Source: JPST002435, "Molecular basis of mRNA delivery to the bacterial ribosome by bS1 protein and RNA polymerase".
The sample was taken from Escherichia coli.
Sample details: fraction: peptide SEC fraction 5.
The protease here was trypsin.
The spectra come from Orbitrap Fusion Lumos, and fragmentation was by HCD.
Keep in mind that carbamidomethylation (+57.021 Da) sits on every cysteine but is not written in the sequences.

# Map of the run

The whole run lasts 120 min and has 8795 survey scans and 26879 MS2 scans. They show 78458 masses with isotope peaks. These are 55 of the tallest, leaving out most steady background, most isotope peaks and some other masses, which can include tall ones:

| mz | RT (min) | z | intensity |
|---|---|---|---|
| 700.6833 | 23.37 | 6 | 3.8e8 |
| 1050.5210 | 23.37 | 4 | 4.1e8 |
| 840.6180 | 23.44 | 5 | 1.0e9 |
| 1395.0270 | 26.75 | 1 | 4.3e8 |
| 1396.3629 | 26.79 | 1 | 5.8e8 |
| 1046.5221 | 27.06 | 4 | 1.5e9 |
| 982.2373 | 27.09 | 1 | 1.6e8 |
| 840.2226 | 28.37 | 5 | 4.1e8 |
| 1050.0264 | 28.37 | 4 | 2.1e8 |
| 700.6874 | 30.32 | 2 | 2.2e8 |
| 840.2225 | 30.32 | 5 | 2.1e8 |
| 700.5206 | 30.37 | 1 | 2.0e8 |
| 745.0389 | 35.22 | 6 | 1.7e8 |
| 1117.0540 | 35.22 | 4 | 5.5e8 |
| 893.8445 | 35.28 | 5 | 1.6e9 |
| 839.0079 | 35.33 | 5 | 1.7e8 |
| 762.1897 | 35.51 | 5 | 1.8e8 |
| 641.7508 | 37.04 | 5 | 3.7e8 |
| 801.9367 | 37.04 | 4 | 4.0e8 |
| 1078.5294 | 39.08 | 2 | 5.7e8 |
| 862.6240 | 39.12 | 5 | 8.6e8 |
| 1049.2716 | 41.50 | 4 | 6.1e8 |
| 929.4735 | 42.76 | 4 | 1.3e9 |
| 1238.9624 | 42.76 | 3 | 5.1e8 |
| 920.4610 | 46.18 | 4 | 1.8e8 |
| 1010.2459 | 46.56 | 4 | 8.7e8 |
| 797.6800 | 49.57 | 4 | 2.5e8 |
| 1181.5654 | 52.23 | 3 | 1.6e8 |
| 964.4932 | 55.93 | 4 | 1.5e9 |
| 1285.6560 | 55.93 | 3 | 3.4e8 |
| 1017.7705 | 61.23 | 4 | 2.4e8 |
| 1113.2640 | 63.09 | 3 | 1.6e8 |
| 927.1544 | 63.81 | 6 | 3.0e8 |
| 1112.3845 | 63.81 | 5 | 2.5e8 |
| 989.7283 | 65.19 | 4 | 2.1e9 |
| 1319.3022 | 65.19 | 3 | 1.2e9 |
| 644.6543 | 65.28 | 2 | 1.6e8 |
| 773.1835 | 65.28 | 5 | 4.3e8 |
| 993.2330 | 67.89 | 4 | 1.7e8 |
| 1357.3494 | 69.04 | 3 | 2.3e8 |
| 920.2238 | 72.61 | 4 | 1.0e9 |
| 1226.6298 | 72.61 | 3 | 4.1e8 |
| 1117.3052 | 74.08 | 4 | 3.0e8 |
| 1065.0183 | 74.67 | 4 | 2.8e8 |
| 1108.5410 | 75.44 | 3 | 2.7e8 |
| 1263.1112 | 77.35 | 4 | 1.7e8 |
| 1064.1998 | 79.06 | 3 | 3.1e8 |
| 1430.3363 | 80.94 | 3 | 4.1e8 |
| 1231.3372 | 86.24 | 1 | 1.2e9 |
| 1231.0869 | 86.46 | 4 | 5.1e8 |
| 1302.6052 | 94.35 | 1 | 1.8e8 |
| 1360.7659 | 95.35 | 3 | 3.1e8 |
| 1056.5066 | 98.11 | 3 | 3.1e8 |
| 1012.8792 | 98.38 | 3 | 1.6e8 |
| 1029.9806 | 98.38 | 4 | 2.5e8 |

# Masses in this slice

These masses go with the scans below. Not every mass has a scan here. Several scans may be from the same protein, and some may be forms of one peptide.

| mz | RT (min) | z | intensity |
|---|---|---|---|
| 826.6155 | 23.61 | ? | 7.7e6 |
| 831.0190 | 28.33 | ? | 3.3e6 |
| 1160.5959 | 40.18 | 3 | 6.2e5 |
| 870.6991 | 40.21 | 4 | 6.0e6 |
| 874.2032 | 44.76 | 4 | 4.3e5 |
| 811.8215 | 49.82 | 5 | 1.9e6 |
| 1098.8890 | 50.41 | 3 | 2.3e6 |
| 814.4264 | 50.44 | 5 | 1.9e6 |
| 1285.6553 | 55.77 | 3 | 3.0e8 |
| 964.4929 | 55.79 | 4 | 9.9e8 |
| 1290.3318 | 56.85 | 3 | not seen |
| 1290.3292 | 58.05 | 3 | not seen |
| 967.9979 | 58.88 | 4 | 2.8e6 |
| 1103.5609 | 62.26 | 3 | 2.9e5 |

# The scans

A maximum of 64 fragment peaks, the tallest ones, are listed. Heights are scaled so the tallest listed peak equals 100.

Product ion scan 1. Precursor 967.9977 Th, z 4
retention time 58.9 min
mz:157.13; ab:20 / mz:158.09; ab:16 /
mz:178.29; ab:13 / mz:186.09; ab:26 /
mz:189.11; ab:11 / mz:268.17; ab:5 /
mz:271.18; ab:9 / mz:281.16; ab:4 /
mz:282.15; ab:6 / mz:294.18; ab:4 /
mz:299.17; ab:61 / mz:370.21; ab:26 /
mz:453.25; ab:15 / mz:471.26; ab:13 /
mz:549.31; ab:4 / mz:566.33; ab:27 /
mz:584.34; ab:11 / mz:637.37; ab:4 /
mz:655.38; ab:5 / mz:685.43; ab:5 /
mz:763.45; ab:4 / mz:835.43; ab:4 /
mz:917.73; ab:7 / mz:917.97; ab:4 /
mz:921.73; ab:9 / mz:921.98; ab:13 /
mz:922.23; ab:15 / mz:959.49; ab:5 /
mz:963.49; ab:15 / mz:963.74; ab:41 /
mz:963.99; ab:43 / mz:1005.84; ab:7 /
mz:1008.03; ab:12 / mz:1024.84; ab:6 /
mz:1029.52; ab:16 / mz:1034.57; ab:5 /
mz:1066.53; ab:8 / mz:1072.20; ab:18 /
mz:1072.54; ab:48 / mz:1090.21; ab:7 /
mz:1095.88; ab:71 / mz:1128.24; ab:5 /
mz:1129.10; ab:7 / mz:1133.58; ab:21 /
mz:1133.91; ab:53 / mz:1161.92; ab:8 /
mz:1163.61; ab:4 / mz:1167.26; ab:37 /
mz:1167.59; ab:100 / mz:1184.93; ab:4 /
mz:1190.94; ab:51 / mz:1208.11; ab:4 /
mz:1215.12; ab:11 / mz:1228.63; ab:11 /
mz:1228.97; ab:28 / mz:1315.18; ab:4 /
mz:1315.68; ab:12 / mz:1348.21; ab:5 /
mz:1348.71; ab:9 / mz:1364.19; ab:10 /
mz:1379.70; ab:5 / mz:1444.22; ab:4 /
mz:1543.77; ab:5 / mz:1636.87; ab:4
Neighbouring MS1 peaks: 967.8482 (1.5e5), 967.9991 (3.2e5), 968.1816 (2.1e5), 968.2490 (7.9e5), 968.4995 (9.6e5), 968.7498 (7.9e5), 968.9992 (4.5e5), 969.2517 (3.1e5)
Best match: NALATIAQAQEESLGDNKPADDLLNLEGVDR(me)DLAFK
P(correct): 0.45
Close rivals: NALATIAQAQEESLGDNKPADDLLNLEGVDRD(me)LAFK [0.40]; another sequence or form [0.15]
Explained peaks for the leading candidate: 158.09 = a2, 186.09 = b2, 271.18 = a3, 281.16 = b3-18, 282.15 = b3-17, 294.18 = y2, 299.17 = b3, 370.21 = b4, 453.25 = b5-18, 471.26 = b5, 566.33 = b6-18, 584.34 = b6, 637.37 = b7-18, 655.38 = b7, 763.45 = y6, 921.73 = y34^4+, 921.98 = y34^4+ iso1, 922.23 = y34^4+ iso2, 963.49 = p-18^4+, 963.74 = p-17^4+, 963.99 = p-17^4+ iso1, 1005.84 = y27^3+, 1008.03 = y18^2+, 1029.52 = y28^3+, 1034.57 = y9, 1072.20 = y29^3+, 1072.54 = y29^3+ iso1, 1095.88 = y30^3+, 1129.10 = y20^2+, 1133.58 = y31^3+, 1133.91 = y31^3+ iso1, 1163.61 = y10, 1167.26 = y32^3+, 1167.59 = y32^3+ iso1, 1190.94 = y33^3+, 1215.12 = y22^2+, 1228.63 = y34^3+, 1228.97 = y34^3+ iso1, 1315.18 = y24^2+, 1315.68 = y24^2+ iso1, 1379.70 = y25^2+, 1444.22 = y26^2+, 1543.77 = y28^2+

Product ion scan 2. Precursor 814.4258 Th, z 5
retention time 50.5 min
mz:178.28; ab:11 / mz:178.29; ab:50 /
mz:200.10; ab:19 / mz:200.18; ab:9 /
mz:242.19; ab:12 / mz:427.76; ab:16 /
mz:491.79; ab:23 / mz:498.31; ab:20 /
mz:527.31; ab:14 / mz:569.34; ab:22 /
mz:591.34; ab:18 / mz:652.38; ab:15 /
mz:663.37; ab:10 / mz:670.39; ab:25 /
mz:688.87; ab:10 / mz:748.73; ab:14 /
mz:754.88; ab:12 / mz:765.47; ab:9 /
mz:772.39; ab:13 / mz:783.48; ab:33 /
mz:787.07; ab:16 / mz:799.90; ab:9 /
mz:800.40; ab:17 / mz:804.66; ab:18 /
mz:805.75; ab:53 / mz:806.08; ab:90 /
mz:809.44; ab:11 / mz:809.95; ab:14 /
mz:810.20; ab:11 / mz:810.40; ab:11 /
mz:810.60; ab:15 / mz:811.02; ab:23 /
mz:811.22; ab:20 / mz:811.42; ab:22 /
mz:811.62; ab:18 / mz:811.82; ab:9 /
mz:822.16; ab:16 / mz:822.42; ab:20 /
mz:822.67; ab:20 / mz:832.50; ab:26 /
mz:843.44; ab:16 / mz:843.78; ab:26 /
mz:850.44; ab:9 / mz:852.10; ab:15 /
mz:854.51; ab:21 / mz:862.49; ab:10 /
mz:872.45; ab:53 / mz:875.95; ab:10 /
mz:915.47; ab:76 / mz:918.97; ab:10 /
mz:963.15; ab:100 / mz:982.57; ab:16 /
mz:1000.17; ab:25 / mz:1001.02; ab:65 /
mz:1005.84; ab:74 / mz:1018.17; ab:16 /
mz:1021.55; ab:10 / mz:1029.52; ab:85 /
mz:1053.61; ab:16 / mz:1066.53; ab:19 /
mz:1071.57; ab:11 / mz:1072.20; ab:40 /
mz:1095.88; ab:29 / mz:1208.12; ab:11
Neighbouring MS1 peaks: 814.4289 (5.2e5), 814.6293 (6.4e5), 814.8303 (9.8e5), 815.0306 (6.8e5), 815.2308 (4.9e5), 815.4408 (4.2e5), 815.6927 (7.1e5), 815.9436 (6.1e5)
Best match: AKNALATIAQAQE(me)ESLGDNKPADDLLNLEGVDRDLAFK
P(correct): 0.20
Close rivals: AKNALATIAQAQEE(me)SLGDNKPADDLLNLEGVDRDLAFK [0.20]; another sequence or form [0.60]
Explained peaks for the leading candidate: 200.10 = int(AQ), 427.76 = b9^2+, 491.79 = b10^2+, 498.31 = b5, 527.31 = b11^2+, 569.34 = b6, 591.34 = b12^2+, 652.38 = b7-18, 670.39 = b7, 688.87 = y12^2+, 765.47 = b8-18, 783.48 = b8, 805.75 = y22^3+, 806.08 = y22^3+ iso1, 811.02 = p-17^5+, 811.22 = p-17^5+ iso1, 811.42 = p-17^5+ iso2, 811.62 = p-17^5+ iso3, 843.44 = y23^3+, 843.78 = y23^3+ iso1, 854.51 = b9, 872.45 = y24^3+, 915.47 = y25^3+, 963.15 = y26^3+, 982.57 = b10, 1001.02 = y18^2+, 1005.84 = y27^3+, 1029.52 = y28^3+, 1053.61 = b11, 1072.20 = y29^3+, 1095.88 = y30^3+, 1208.12 = y22^2+

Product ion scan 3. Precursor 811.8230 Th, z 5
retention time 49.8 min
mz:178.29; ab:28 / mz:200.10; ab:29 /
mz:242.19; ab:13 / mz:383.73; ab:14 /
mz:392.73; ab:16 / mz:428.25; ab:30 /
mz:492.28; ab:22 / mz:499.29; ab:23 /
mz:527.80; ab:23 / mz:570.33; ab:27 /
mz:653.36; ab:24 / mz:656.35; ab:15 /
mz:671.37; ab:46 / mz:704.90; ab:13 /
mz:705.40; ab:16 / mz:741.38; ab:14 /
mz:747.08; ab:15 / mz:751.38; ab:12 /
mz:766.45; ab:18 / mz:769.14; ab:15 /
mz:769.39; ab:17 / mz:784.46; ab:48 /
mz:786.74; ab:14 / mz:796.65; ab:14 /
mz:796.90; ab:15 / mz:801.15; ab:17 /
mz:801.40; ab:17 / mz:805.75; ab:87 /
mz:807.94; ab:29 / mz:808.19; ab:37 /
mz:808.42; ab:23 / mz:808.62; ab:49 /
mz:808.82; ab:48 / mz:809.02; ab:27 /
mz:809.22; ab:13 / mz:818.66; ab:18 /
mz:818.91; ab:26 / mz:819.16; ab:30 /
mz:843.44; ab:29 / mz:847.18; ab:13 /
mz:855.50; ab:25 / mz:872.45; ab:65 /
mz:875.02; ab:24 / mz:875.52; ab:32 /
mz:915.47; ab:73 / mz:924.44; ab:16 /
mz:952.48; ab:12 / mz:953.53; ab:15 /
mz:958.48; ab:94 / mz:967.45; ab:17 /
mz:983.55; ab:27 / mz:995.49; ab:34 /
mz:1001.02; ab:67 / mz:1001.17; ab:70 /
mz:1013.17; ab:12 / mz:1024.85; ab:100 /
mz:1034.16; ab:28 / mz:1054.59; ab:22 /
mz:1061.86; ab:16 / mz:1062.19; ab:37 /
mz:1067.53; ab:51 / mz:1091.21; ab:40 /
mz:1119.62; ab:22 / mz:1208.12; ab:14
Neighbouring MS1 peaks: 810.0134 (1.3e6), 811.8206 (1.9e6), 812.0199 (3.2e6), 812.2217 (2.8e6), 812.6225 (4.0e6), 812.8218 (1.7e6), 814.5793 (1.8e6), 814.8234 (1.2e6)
Best match: AKN(deam)ALATIAQAQEESLGDNKPADDLLNLEGVDRDLAFK
P(correct): 0.85
Close rivals: another sequence or form [0.15]
Explained peaks: 200.10 = int(AQ), 383.73 = b8-18^2+, 392.73 = b8^2+, 428.25 = b9^2+, 492.28 = b10^2+, 499.29 = b5, 527.80 = b11^2+, 570.33 = b6, 653.36 = b7-18, 656.35 = b13^2+, 671.37 = b7, 766.45 = b8-18, 784.46 = b8, 786.74 = y21^3+, 805.75 = y22^3+, 808.42 = p-17^5+, 808.62 = p-17^5+ iso1, 808.82 = p-17^5+ iso2, 809.02 = p-17^5+ iso3, 843.44 = y23^3+, 855.50 = b9, 872.45 = y24^3+, 915.47 = y25^3+, 958.48 = y26^3+, 983.55 = b10, 1001.02 = y18^2+, 1001.17 = y27^3+, 1024.85 = y28^3+, 1054.59 = b11, 1067.53 = y29^3+, 1091.21 = y30^3+, 1208.12 = y22^2+

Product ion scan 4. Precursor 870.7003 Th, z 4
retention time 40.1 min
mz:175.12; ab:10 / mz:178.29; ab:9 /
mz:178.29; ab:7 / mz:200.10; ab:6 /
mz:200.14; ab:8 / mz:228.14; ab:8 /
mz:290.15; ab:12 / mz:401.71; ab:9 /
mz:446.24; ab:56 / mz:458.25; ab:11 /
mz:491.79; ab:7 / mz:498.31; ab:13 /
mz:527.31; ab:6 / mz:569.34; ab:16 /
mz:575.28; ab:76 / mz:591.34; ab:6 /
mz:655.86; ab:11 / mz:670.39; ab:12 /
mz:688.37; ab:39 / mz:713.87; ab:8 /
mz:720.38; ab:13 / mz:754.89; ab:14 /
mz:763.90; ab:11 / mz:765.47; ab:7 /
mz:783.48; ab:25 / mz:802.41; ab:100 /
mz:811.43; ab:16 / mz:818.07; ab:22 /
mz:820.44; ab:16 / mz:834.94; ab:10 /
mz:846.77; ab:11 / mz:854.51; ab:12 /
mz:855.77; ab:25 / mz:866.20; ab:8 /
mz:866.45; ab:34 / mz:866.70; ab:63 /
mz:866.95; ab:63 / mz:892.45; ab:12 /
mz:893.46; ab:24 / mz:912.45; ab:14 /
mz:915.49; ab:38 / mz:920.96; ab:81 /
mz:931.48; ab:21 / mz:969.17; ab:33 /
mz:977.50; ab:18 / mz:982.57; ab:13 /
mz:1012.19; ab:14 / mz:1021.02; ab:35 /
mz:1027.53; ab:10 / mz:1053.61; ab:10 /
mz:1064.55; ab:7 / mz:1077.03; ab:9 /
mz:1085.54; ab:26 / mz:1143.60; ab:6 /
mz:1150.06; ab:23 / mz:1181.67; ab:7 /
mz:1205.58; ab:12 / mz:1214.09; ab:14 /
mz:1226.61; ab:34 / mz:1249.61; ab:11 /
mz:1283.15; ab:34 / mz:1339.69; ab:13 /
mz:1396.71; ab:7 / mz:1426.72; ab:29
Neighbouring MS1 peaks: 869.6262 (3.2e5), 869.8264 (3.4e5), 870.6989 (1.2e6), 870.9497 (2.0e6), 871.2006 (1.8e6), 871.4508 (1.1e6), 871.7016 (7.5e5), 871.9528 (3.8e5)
Best match: AKNALATIAQAQEESLGDNKPADDLLNLEGVDR
P(correct): 0.99
Explained peaks: 175.12 = y1, 200.10 = int(AQ), 200.14 = b2, 228.14 = int(LN), 290.15 = y2, 401.71 = y7^2+, 446.24 = y4, 458.25 = y8^2+, 491.79 = b10^2+, 498.31 = b5, 527.31 = b11^2+, 569.34 = b6, 575.28 = y5, 591.34 = b12^2+, 655.86 = b13^2+, 670.39 = b7, 688.37 = y6, 713.87 = y13^2+, 720.38 = b14^2+, 754.89 = b15-18^2+, 763.90 = b15^2+, 765.47 = b8-18, 783.48 = b8, 802.41 = y7, 811.43 = b16-18^2+, 818.07 = b24^3+, 820.44 = b16^2+, 834.94 = y15^2+, 854.51 = b9, 855.77 = b25^3+, 866.20 = p-18^4+, 866.45 = p-17^4+, 866.70 = p-17^4+ iso1, 866.95 = p-17^4+ iso2, 892.45 = y16^2+, 893.46 = b26^3+, 912.45 = y17-17^2+, 915.49 = y8, 920.96 = y17^2+, 931.48 = b27^3+, 969.17 = b28^3+, 977.50 = y18^2+, 982.57 = b10, 1012.19 = b29^3+, 1021.02 = y19^2+, 1027.53 = b20^2+, 1053.61 = b11, 1077.03 = y20-17^2+, 1085.54 = y20^2+, 1143.60 = y10, 1150.06 = y21^2+, 1181.67 = b12, 1205.58 = y22-17^2+, 1214.09 = y22^2+, 1226.61 = b24^2+, 1249.61 = y23^2+, 1283.15 = b25^2+, 1339.69 = b26^2+, 1396.71 = b27^2+, 1426.72 = y13

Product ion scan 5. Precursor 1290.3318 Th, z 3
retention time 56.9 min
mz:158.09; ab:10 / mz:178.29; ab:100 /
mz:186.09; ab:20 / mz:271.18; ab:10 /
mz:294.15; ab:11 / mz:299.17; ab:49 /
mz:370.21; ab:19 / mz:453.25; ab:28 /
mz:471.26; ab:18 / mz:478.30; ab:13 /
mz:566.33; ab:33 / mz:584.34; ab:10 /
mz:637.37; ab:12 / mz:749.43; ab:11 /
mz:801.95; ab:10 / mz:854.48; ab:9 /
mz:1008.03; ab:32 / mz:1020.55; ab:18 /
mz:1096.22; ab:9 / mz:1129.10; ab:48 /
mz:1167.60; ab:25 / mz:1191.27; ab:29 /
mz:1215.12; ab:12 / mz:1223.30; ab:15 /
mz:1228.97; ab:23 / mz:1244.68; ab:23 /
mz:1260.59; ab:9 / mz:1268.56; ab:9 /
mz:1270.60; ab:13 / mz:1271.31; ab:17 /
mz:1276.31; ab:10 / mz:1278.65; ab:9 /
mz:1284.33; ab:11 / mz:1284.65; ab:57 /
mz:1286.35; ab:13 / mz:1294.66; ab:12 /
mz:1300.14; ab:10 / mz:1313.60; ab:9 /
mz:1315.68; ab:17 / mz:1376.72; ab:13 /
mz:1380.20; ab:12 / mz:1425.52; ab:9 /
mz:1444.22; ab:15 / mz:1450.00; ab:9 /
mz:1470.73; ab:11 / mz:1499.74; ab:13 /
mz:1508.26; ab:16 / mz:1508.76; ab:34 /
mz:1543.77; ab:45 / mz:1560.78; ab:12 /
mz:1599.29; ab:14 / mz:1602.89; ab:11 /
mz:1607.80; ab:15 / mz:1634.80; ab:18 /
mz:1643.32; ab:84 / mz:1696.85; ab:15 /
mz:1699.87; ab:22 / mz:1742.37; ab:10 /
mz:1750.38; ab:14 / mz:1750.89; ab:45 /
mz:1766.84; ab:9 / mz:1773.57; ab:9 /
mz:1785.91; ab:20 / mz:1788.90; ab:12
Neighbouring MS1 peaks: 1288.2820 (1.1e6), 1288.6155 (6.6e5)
Best match: not identified

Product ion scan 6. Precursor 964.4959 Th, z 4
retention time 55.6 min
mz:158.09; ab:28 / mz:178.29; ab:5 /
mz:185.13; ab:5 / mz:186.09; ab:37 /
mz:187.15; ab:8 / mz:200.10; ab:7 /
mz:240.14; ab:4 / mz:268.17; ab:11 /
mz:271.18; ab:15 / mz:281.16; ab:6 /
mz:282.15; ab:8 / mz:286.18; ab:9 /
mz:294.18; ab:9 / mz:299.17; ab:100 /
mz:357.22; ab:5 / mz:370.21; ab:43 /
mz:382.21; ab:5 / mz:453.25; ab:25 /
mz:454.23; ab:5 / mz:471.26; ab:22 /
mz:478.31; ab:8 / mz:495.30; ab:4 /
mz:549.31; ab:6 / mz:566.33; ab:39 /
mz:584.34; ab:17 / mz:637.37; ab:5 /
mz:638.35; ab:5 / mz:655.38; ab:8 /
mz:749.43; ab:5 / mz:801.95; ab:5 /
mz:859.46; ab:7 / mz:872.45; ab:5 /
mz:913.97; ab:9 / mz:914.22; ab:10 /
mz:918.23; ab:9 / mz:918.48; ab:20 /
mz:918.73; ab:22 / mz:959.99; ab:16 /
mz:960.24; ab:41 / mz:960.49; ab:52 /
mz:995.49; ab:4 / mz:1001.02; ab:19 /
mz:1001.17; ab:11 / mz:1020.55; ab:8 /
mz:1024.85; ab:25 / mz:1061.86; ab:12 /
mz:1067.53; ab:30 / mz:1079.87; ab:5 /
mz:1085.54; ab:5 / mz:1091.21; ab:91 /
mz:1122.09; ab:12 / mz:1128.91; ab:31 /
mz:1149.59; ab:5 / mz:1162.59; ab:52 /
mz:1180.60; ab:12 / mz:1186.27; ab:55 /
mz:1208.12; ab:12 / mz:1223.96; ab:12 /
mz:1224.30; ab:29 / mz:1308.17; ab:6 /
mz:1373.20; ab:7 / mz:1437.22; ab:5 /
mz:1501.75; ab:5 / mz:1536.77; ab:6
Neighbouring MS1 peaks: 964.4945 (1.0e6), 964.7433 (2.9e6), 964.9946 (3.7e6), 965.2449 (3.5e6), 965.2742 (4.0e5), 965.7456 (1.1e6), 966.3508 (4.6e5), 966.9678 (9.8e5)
Compared with scan 3, this peptide measures about 200.12 Da lighter. The peaks in common include scan 3's y18^2+, y22^2+, y24^3+, y27^3+, y28^3+, y29^3+ and y30^3+. Moved by the same mass: that scan's b5 to 299.17 (b3 here), b6 to 370.21 (b4 here), b7 to 471.26 (b5 here), b8 to 584.34 (b6 here), b9 to 655.38 (b7 here).
Best match: NALATIAQAQEESLGDNKPADDLLNLEGVDRDLAFK
P(correct): 0.99
Explained peaks: 158.09 = a2, 185.13 = int(AL), 186.09 = b2, 200.10 = int(AQ), 268.17 = int(LAT-18), 271.18 = a3, 281.16 = b3-18, 282.15 = b3-17, 286.18 = int(LAT), 294.18 = y2, 299.17 = b3, 357.22 = int(ALAT), 370.21 = b4, 453.25 = b5-18, 454.23 = b5-17, 471.26 = b5, 478.31 = y4, 566.33 = b6-18, 584.34 = b6, 637.37 = b7-18, 638.35 = b7-17, 655.38 = b7, 749.43 = y6, 801.95 = y14^2+, 859.46 = y15^2+, 872.45 = y24^3+, 918.23 = y34^4+, 918.48 = y34^4+ iso1, 918.73 = y34^4+ iso2, 959.99 = p-18^4+, 960.24 = p-17^4+, 960.49 = p-17^4+ iso1, 1001.02 = y18^2+, 1001.17 = y27^3+, 1020.55 = y9, 1024.85 = y28^3+, 1067.53 = y29^3+, 1091.21 = y30^3+, 1122.09 = y20^2+, 1128.91 = y31^3+, 1149.59 = y10, 1162.59 = y32^3+, 1186.27 = y33^3+, 1208.12 = y22^2+, 1223.96 = y34^3+, 1224.30 = y34^3+ iso1, 1308.17 = y24^2+, 1437.22 = y26^2+, 1536.77 = y28^2+

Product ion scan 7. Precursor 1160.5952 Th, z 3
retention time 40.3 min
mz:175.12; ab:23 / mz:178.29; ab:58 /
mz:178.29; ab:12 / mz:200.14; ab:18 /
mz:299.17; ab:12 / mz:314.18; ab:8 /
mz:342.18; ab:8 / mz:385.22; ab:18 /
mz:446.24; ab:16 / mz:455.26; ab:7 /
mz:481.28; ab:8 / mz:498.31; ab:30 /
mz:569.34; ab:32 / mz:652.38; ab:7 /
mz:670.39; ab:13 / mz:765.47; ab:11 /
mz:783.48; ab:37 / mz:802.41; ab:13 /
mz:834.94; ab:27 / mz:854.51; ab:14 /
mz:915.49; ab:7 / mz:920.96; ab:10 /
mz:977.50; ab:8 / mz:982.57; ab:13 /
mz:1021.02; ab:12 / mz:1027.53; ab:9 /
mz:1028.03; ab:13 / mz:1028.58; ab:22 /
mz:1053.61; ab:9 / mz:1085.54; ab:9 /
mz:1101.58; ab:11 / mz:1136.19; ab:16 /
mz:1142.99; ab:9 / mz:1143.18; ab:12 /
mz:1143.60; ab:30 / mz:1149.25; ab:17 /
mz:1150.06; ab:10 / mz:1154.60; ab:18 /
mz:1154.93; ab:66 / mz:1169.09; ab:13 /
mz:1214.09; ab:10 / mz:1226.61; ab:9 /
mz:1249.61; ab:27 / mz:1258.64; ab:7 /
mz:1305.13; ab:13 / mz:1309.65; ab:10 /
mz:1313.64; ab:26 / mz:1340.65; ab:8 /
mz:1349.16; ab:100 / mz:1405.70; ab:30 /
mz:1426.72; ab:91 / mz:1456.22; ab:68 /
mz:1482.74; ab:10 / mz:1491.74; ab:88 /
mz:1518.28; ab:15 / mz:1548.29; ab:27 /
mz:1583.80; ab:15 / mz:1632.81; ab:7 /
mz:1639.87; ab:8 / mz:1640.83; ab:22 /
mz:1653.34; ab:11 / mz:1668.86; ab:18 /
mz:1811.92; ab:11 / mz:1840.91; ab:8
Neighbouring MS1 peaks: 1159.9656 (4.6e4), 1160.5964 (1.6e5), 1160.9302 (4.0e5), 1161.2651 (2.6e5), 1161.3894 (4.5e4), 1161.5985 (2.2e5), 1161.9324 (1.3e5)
Same neutral mass as scan 4, in a different charge state and at about the same time. The peaks in common include scan 4's y15^2+, y17^2+, y18^2+, y19^2+, y20^2+, y21^2+, y22^2+ and y23^2+.
Best match: AKNALATIAQAQEESLGDNKPADDLLNLEGVDR
P(correct): 0.99
Explained peaks: 175.12 = y1, 200.14 = b2, 299.17 = int(NAL), 314.18 = b3, 385.22 = b4, 446.24 = y4, 481.28 = b5-17, 498.31 = b5, 569.34 = b6, 652.38 = b7-18, 670.39 = b7, 765.47 = b8-18, 783.48 = b8, 802.41 = y7, 834.94 = y15^2+, 854.51 = b9, 915.49 = y8, 920.96 = y17^2+, 977.50 = y18^2+, 982.57 = b10, 1021.02 = y19^2+, 1027.53 = b20^2+, 1028.03 = b20^2+ iso1, 1028.58 = y9, 1053.61 = b11, 1085.54 = y20^2+, 1143.60 = y10, 1150.06 = y21^2+, 1154.60 = p-18^3+, 1154.93 = p-17^3+, 1169.09 = b23^2+, 1214.09 = y22^2+, 1226.61 = b24^2+, 1249.61 = y23^2+, 1258.64 = y11, 1305.13 = y24-17^2+, 1313.64 = y24^2+, 1340.65 = y25-17^2+, 1349.16 = y25^2+, 1405.70 = y26^2+, 1426.72 = y13, 1456.22 = y27^2+, 1482.74 = y28-18^2+, 1491.74 = y28^2+, 1548.29 = y29^2+, 1583.80 = y30^2+, 1639.87 = b16, 1640.83 = y31^2+, 1653.34 = b32^2+, 1668.86 = y15, 1811.92 = b18, 1840.91 = y17

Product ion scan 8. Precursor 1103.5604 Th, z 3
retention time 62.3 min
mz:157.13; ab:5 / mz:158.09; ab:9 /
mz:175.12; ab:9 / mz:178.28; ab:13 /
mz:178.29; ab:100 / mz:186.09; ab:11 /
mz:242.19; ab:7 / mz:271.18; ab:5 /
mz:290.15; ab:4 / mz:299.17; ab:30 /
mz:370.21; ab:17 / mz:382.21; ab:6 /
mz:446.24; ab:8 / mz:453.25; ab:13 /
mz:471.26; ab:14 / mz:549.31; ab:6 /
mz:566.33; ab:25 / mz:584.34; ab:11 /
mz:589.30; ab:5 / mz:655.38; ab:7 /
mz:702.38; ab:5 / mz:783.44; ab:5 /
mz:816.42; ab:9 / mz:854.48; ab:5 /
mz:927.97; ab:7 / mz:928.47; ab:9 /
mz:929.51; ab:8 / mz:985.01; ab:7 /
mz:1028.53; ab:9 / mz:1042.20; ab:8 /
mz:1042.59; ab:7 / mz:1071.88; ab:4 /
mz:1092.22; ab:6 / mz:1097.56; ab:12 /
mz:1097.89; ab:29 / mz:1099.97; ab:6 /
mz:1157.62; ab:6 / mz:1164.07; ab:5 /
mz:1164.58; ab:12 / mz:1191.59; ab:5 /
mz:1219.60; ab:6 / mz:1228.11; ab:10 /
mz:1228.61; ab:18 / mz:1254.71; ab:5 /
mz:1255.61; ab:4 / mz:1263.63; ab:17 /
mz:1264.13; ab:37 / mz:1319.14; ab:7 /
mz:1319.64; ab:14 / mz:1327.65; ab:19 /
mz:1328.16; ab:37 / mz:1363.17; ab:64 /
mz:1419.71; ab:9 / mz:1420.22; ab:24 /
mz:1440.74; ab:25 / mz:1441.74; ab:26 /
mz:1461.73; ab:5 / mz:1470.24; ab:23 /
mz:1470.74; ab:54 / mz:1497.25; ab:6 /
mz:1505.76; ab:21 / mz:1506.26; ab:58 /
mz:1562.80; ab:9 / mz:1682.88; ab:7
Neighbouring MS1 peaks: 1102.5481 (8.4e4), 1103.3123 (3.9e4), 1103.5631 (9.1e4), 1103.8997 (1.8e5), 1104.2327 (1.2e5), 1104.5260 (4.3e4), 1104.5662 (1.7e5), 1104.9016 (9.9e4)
Best match: NALATIAQAQE(me)ESLGDNKPADDLLNLE(me)GVDR
P(correct): 0.45
Close rivals: NALATIAQAQEE(me)SLGDNKPADDLLNLE(me)GVDR [0.45]
Explained peaks for the leading candidate: 158.09 = a2, 175.12 = y1, 186.09 = b2, 271.18 = a3, 290.15 = y2, 299.17 = b3, 370.21 = b4, 446.24 = y4, 453.25 = b5-18, 471.26 = b5, 566.33 = b6-18, 584.34 = b6, 589.30 = y5, 655.38 = b7, 702.38 = y6, 783.44 = b8, 816.42 = y7, 854.48 = b9, 927.97 = y17^2+, 928.47 = y17^2+ iso1, 929.51 = y8, 1042.59 = y9, 1097.56 = p-18^3+, 1097.89 = p-17^3+, 1157.62 = y10, 1164.07 = y21^2+, 1164.58 = y21^2+ iso1, 1219.60 = y22-17^2+, 1228.11 = y22^2+, 1228.61 = y22^2+ iso1, 1255.61 = y11-17, 1263.63 = y23^2+, 1264.13 = y23^2+ iso1, 1319.14 = y24-17^2+, 1319.64 = y24-17^2+ iso1, 1327.65 = y24^2+, 1328.16 = y24^2+ iso1, 1363.17 = y25^2+, 1419.71 = y26^2+, 1420.22 = y26^2+ iso1, 1440.74 = y13, 1441.74 = y13 iso1, 1461.73 = y27-17^2+, 1470.24 = y27^2+, 1470.74 = y27^2+ iso1, 1497.25 = y28-17^2+, 1505.76 = y28^2+, 1506.26 = y28^2+ iso1, 1682.88 = y15

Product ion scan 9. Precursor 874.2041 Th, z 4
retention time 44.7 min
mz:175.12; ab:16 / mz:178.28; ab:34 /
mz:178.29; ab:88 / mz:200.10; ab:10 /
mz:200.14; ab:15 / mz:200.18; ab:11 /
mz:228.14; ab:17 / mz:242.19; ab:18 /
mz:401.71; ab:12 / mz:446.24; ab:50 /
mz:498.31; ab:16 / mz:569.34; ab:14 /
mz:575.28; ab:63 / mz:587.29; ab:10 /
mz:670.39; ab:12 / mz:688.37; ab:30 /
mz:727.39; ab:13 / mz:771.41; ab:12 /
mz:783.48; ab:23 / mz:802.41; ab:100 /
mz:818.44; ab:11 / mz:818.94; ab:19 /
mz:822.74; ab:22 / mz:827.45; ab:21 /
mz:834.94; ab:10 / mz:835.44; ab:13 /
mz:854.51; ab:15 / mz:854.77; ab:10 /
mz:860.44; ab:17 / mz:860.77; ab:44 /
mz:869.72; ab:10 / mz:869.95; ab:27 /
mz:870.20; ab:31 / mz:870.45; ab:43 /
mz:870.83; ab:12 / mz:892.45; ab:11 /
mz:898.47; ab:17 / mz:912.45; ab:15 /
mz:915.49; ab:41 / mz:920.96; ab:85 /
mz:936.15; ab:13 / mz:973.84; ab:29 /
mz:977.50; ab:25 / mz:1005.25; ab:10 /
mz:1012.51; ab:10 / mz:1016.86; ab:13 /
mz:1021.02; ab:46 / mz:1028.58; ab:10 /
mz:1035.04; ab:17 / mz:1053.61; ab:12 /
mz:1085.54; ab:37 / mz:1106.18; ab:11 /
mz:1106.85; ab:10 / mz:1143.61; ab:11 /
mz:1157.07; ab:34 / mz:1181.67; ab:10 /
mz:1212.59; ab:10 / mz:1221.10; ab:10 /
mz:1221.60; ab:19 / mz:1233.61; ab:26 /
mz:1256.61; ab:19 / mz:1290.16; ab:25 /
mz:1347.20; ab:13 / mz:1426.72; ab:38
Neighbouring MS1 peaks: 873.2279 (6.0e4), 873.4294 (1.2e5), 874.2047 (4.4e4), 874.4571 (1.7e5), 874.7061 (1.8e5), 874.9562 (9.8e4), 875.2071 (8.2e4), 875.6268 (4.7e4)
Compared with scan 4, the neutral mass is about 14.02 Da heavier. Recurring here: scan 4's y10, y13, y15^2+, y16^2+, y17^2+, y18^2+, y19^2+ and y20^2+. Shifted by that mass, divided by the ion's charge: scan 4's b14^2+ to 727.39, b16^2+ to 827.45, b24^2+ to 1233.61, b24^3+ to 822.74, b25^2+ to 1290.16.
Best match: AKNALATIAQAQE(me)ESLGDNKPADDLLNLEGVDR
P(correct): 0.85
Close rivals: AKNALATIAQAQEE(me)SLGDNKPADDLLNLEGVDR [0.05]
Explained peaks for the leading candidate: 175.12 = y1, 200.10 = int(AQ), 200.14 = b2, 228.14 = int(LN), 401.71 = y7^2+, 446.24 = y4, 498.31 = b5, 569.34 = b6, 575.28 = y5, 670.39 = b7, 688.37 = y6, 727.39 = b14^2+, 783.48 = b8, 802.41 = y7, 818.44 = b16-18^2+, 818.94 = b16-18^2+ iso1, 822.74 = b24^3+, 827.45 = b16^2+, 834.94 = y15^2+, 835.44 = y15^2+ iso1, 854.51 = b9, 860.44 = b25^3+, 860.77 = b25^3+ iso1, 869.95 = p-17^4+, 870.20 = p-17^4+ iso1, 870.45 = p-17^4+ iso2, 892.45 = y16^2+, 898.47 = y8-17, 912.45 = y17-17^2+, 915.49 = y8, 920.96 = y17^2+, 936.15 = b27^3+, 973.84 = b28^3+, 977.50 = y18^2+, 1012.51 = y19-17^2+, 1016.86 = b29^3+, 1021.02 = y19^2+, 1028.58 = y9, 1053.61 = b11, 1085.54 = y20^2+, 1143.61 = y10, 1157.07 = y21^2+, 1181.67 = b12, 1212.59 = y22-17^2+, 1221.10 = y22^2+, 1221.60 = y22^2+ iso1, 1233.61 = b24^2+, 1256.61 = y23^2+, 1290.16 = b25^2+, 1426.72 = y13

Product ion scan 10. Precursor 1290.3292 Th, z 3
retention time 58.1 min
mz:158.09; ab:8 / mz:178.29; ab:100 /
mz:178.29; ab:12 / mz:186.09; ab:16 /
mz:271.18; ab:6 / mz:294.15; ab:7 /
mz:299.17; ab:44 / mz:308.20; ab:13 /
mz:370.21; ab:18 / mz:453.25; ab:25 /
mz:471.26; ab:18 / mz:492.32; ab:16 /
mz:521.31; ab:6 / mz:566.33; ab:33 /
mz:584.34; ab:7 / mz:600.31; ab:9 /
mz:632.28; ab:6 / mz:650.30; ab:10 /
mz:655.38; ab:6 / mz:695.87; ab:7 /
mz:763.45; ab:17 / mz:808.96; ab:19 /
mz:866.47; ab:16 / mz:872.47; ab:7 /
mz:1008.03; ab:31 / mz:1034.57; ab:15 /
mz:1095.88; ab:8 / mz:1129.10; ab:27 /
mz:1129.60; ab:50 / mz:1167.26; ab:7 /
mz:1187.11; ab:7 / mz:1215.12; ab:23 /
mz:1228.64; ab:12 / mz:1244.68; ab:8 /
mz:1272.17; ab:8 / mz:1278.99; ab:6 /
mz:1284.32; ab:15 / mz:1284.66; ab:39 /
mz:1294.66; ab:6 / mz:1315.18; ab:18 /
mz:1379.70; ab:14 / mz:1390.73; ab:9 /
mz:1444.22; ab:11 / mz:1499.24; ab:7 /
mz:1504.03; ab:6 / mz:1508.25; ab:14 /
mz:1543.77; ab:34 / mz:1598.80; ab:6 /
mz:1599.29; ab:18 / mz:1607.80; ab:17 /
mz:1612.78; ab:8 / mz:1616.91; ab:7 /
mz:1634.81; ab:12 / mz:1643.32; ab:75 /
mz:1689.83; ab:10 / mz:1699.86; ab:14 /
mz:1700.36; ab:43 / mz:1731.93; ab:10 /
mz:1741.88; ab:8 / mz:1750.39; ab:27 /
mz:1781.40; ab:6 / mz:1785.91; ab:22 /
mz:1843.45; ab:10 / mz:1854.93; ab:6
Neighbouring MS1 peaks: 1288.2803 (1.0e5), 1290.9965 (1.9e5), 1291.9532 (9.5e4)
Best match: no peptide assigned

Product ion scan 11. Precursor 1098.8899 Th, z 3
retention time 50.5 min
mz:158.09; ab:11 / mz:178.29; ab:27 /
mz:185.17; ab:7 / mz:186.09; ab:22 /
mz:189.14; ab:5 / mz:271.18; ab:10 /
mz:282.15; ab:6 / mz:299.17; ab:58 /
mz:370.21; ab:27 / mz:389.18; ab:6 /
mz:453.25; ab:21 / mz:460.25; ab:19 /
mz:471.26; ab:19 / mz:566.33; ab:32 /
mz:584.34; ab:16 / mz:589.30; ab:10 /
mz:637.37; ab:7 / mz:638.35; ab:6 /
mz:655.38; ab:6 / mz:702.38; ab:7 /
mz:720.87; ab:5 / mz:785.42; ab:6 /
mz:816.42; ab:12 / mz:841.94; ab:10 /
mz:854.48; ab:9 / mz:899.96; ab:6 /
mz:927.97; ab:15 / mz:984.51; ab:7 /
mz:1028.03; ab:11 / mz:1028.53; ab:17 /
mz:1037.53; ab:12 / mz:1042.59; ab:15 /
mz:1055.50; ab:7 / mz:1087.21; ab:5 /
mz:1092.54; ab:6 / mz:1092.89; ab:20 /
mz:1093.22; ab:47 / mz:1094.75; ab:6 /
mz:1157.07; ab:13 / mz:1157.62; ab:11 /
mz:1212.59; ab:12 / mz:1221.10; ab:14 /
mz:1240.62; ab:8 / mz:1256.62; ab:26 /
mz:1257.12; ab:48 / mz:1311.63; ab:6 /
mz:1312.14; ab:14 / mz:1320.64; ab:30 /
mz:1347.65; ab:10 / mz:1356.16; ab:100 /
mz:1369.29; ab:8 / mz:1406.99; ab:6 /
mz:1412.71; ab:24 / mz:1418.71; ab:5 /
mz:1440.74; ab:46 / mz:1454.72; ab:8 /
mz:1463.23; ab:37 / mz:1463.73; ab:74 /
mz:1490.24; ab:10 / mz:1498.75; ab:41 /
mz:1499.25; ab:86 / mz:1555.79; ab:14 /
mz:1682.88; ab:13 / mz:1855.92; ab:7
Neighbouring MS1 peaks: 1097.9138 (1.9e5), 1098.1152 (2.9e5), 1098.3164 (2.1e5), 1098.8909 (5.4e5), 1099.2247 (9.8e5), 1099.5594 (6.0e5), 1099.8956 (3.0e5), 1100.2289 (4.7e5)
Best match: NALATIAQAQEESLGDNKPADDLLNLEGVDR(me)
P(correct): 0.45
Close rivals: NALATIAQAQEESLGDNKPADDLLNLEGVD(me)R [0.45]; another sequence or form [0.10]
Explained peaks for the leading candidate: 158.09 = a2, 186.09 = b2, 189.14 = y1, 271.18 = a3, 282.15 = b3-17, 299.17 = b3, 370.21 = b4, 453.25 = b5-18, 460.25 = y4, 471.26 = b5, 566.33 = b6-18, 584.34 = b6, 589.30 = y5, 637.37 = b7-18, 638.35 = b7-17, 655.38 = b7, 702.38 = y6, 720.87 = y13^2+, 816.42 = y7, 841.94 = y15^2+, 854.48 = b9, 927.97 = b18^2+, 984.51 = y18^2+, 1028.03 = y19^2+, 1028.53 = y19^2+ iso1, 1042.59 = y9, 1092.54 = y20^2+, 1092.89 = p-18^3+, 1093.22 = p-17^3+, 1157.07 = y21^2+, 1157.62 = y10, 1212.59 = y22-17^2+, 1221.10 = y22^2+, 1240.62 = b12, 1256.62 = y23^2+, 1257.12 = y23^2+ iso1, 1311.63 = y24-18^2+, 1312.14 = y24-17^2+, 1320.64 = y24^2+, 1347.65 = y25-17^2+, 1356.16 = y25^2+, 1412.71 = y26^2+, 1440.74 = b14, 1454.72 = y27-17^2+, 1463.23 = y27^2+, 1463.73 = y27^2+ iso1, 1490.24 = y28-17^2+, 1498.75 = y28^2+, 1499.25 = y28^2+ iso1, 1682.88 = y15

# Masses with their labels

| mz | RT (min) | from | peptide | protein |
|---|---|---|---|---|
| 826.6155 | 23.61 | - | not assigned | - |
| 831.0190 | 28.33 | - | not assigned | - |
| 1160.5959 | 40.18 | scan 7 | AKNALATIAQAQEESLGDNKPADDLLNLEGVDR | nusA |
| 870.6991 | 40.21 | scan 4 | AKNALATIAQAQEESLGDNKPADDLLNLEGVDR | nusA |
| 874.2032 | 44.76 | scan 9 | AKNALATIAQAQE(me)ESLGDNKPADDLLNLEGVDR (site uncertain) | nusA |
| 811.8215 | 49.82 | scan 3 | AKN(deam)ALATIAQAQEESLGDNKPADDLLNLEGVDRDLAFK | nusA |
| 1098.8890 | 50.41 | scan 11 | NALATIAQAQEESLGDNKPADDLLNLEGVDR(me) (site uncertain) | nusA |
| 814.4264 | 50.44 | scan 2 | AKNALATIAQAQE(me)ESLGDNKPADDLLNLEGVDRDLAFK (only a guess) | nusA, if the peptide is right |
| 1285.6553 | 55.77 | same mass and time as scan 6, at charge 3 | NALATIAQAQEESLGDNKPADDLLNLEGVDRDLAFK | nusA |
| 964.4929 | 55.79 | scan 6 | NALATIAQAQEESLGDNKPADDLLNLEGVDRDLAFK | nusA |
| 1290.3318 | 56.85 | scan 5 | not assigned | - |
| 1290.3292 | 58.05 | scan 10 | not assigned | - |
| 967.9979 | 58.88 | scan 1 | NALATIAQAQEESLGDNKPADDLLNLEGVDR(me)DLAFK (site uncertain) | nusA |
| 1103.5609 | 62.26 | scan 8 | NALATIAQAQE(me)ESLGDNKPADDLLNLE(me)GVDR (site uncertain) | nusA |

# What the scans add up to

- Scans 1, 3, 4, 6, 7, 8, 9 and 11: 4 peptides of Transcription termination/antitermination protein NusA (nusA, P0AFF8). These scans cover residues 410-447 of its 495 residues. Scan 2 may belong here too.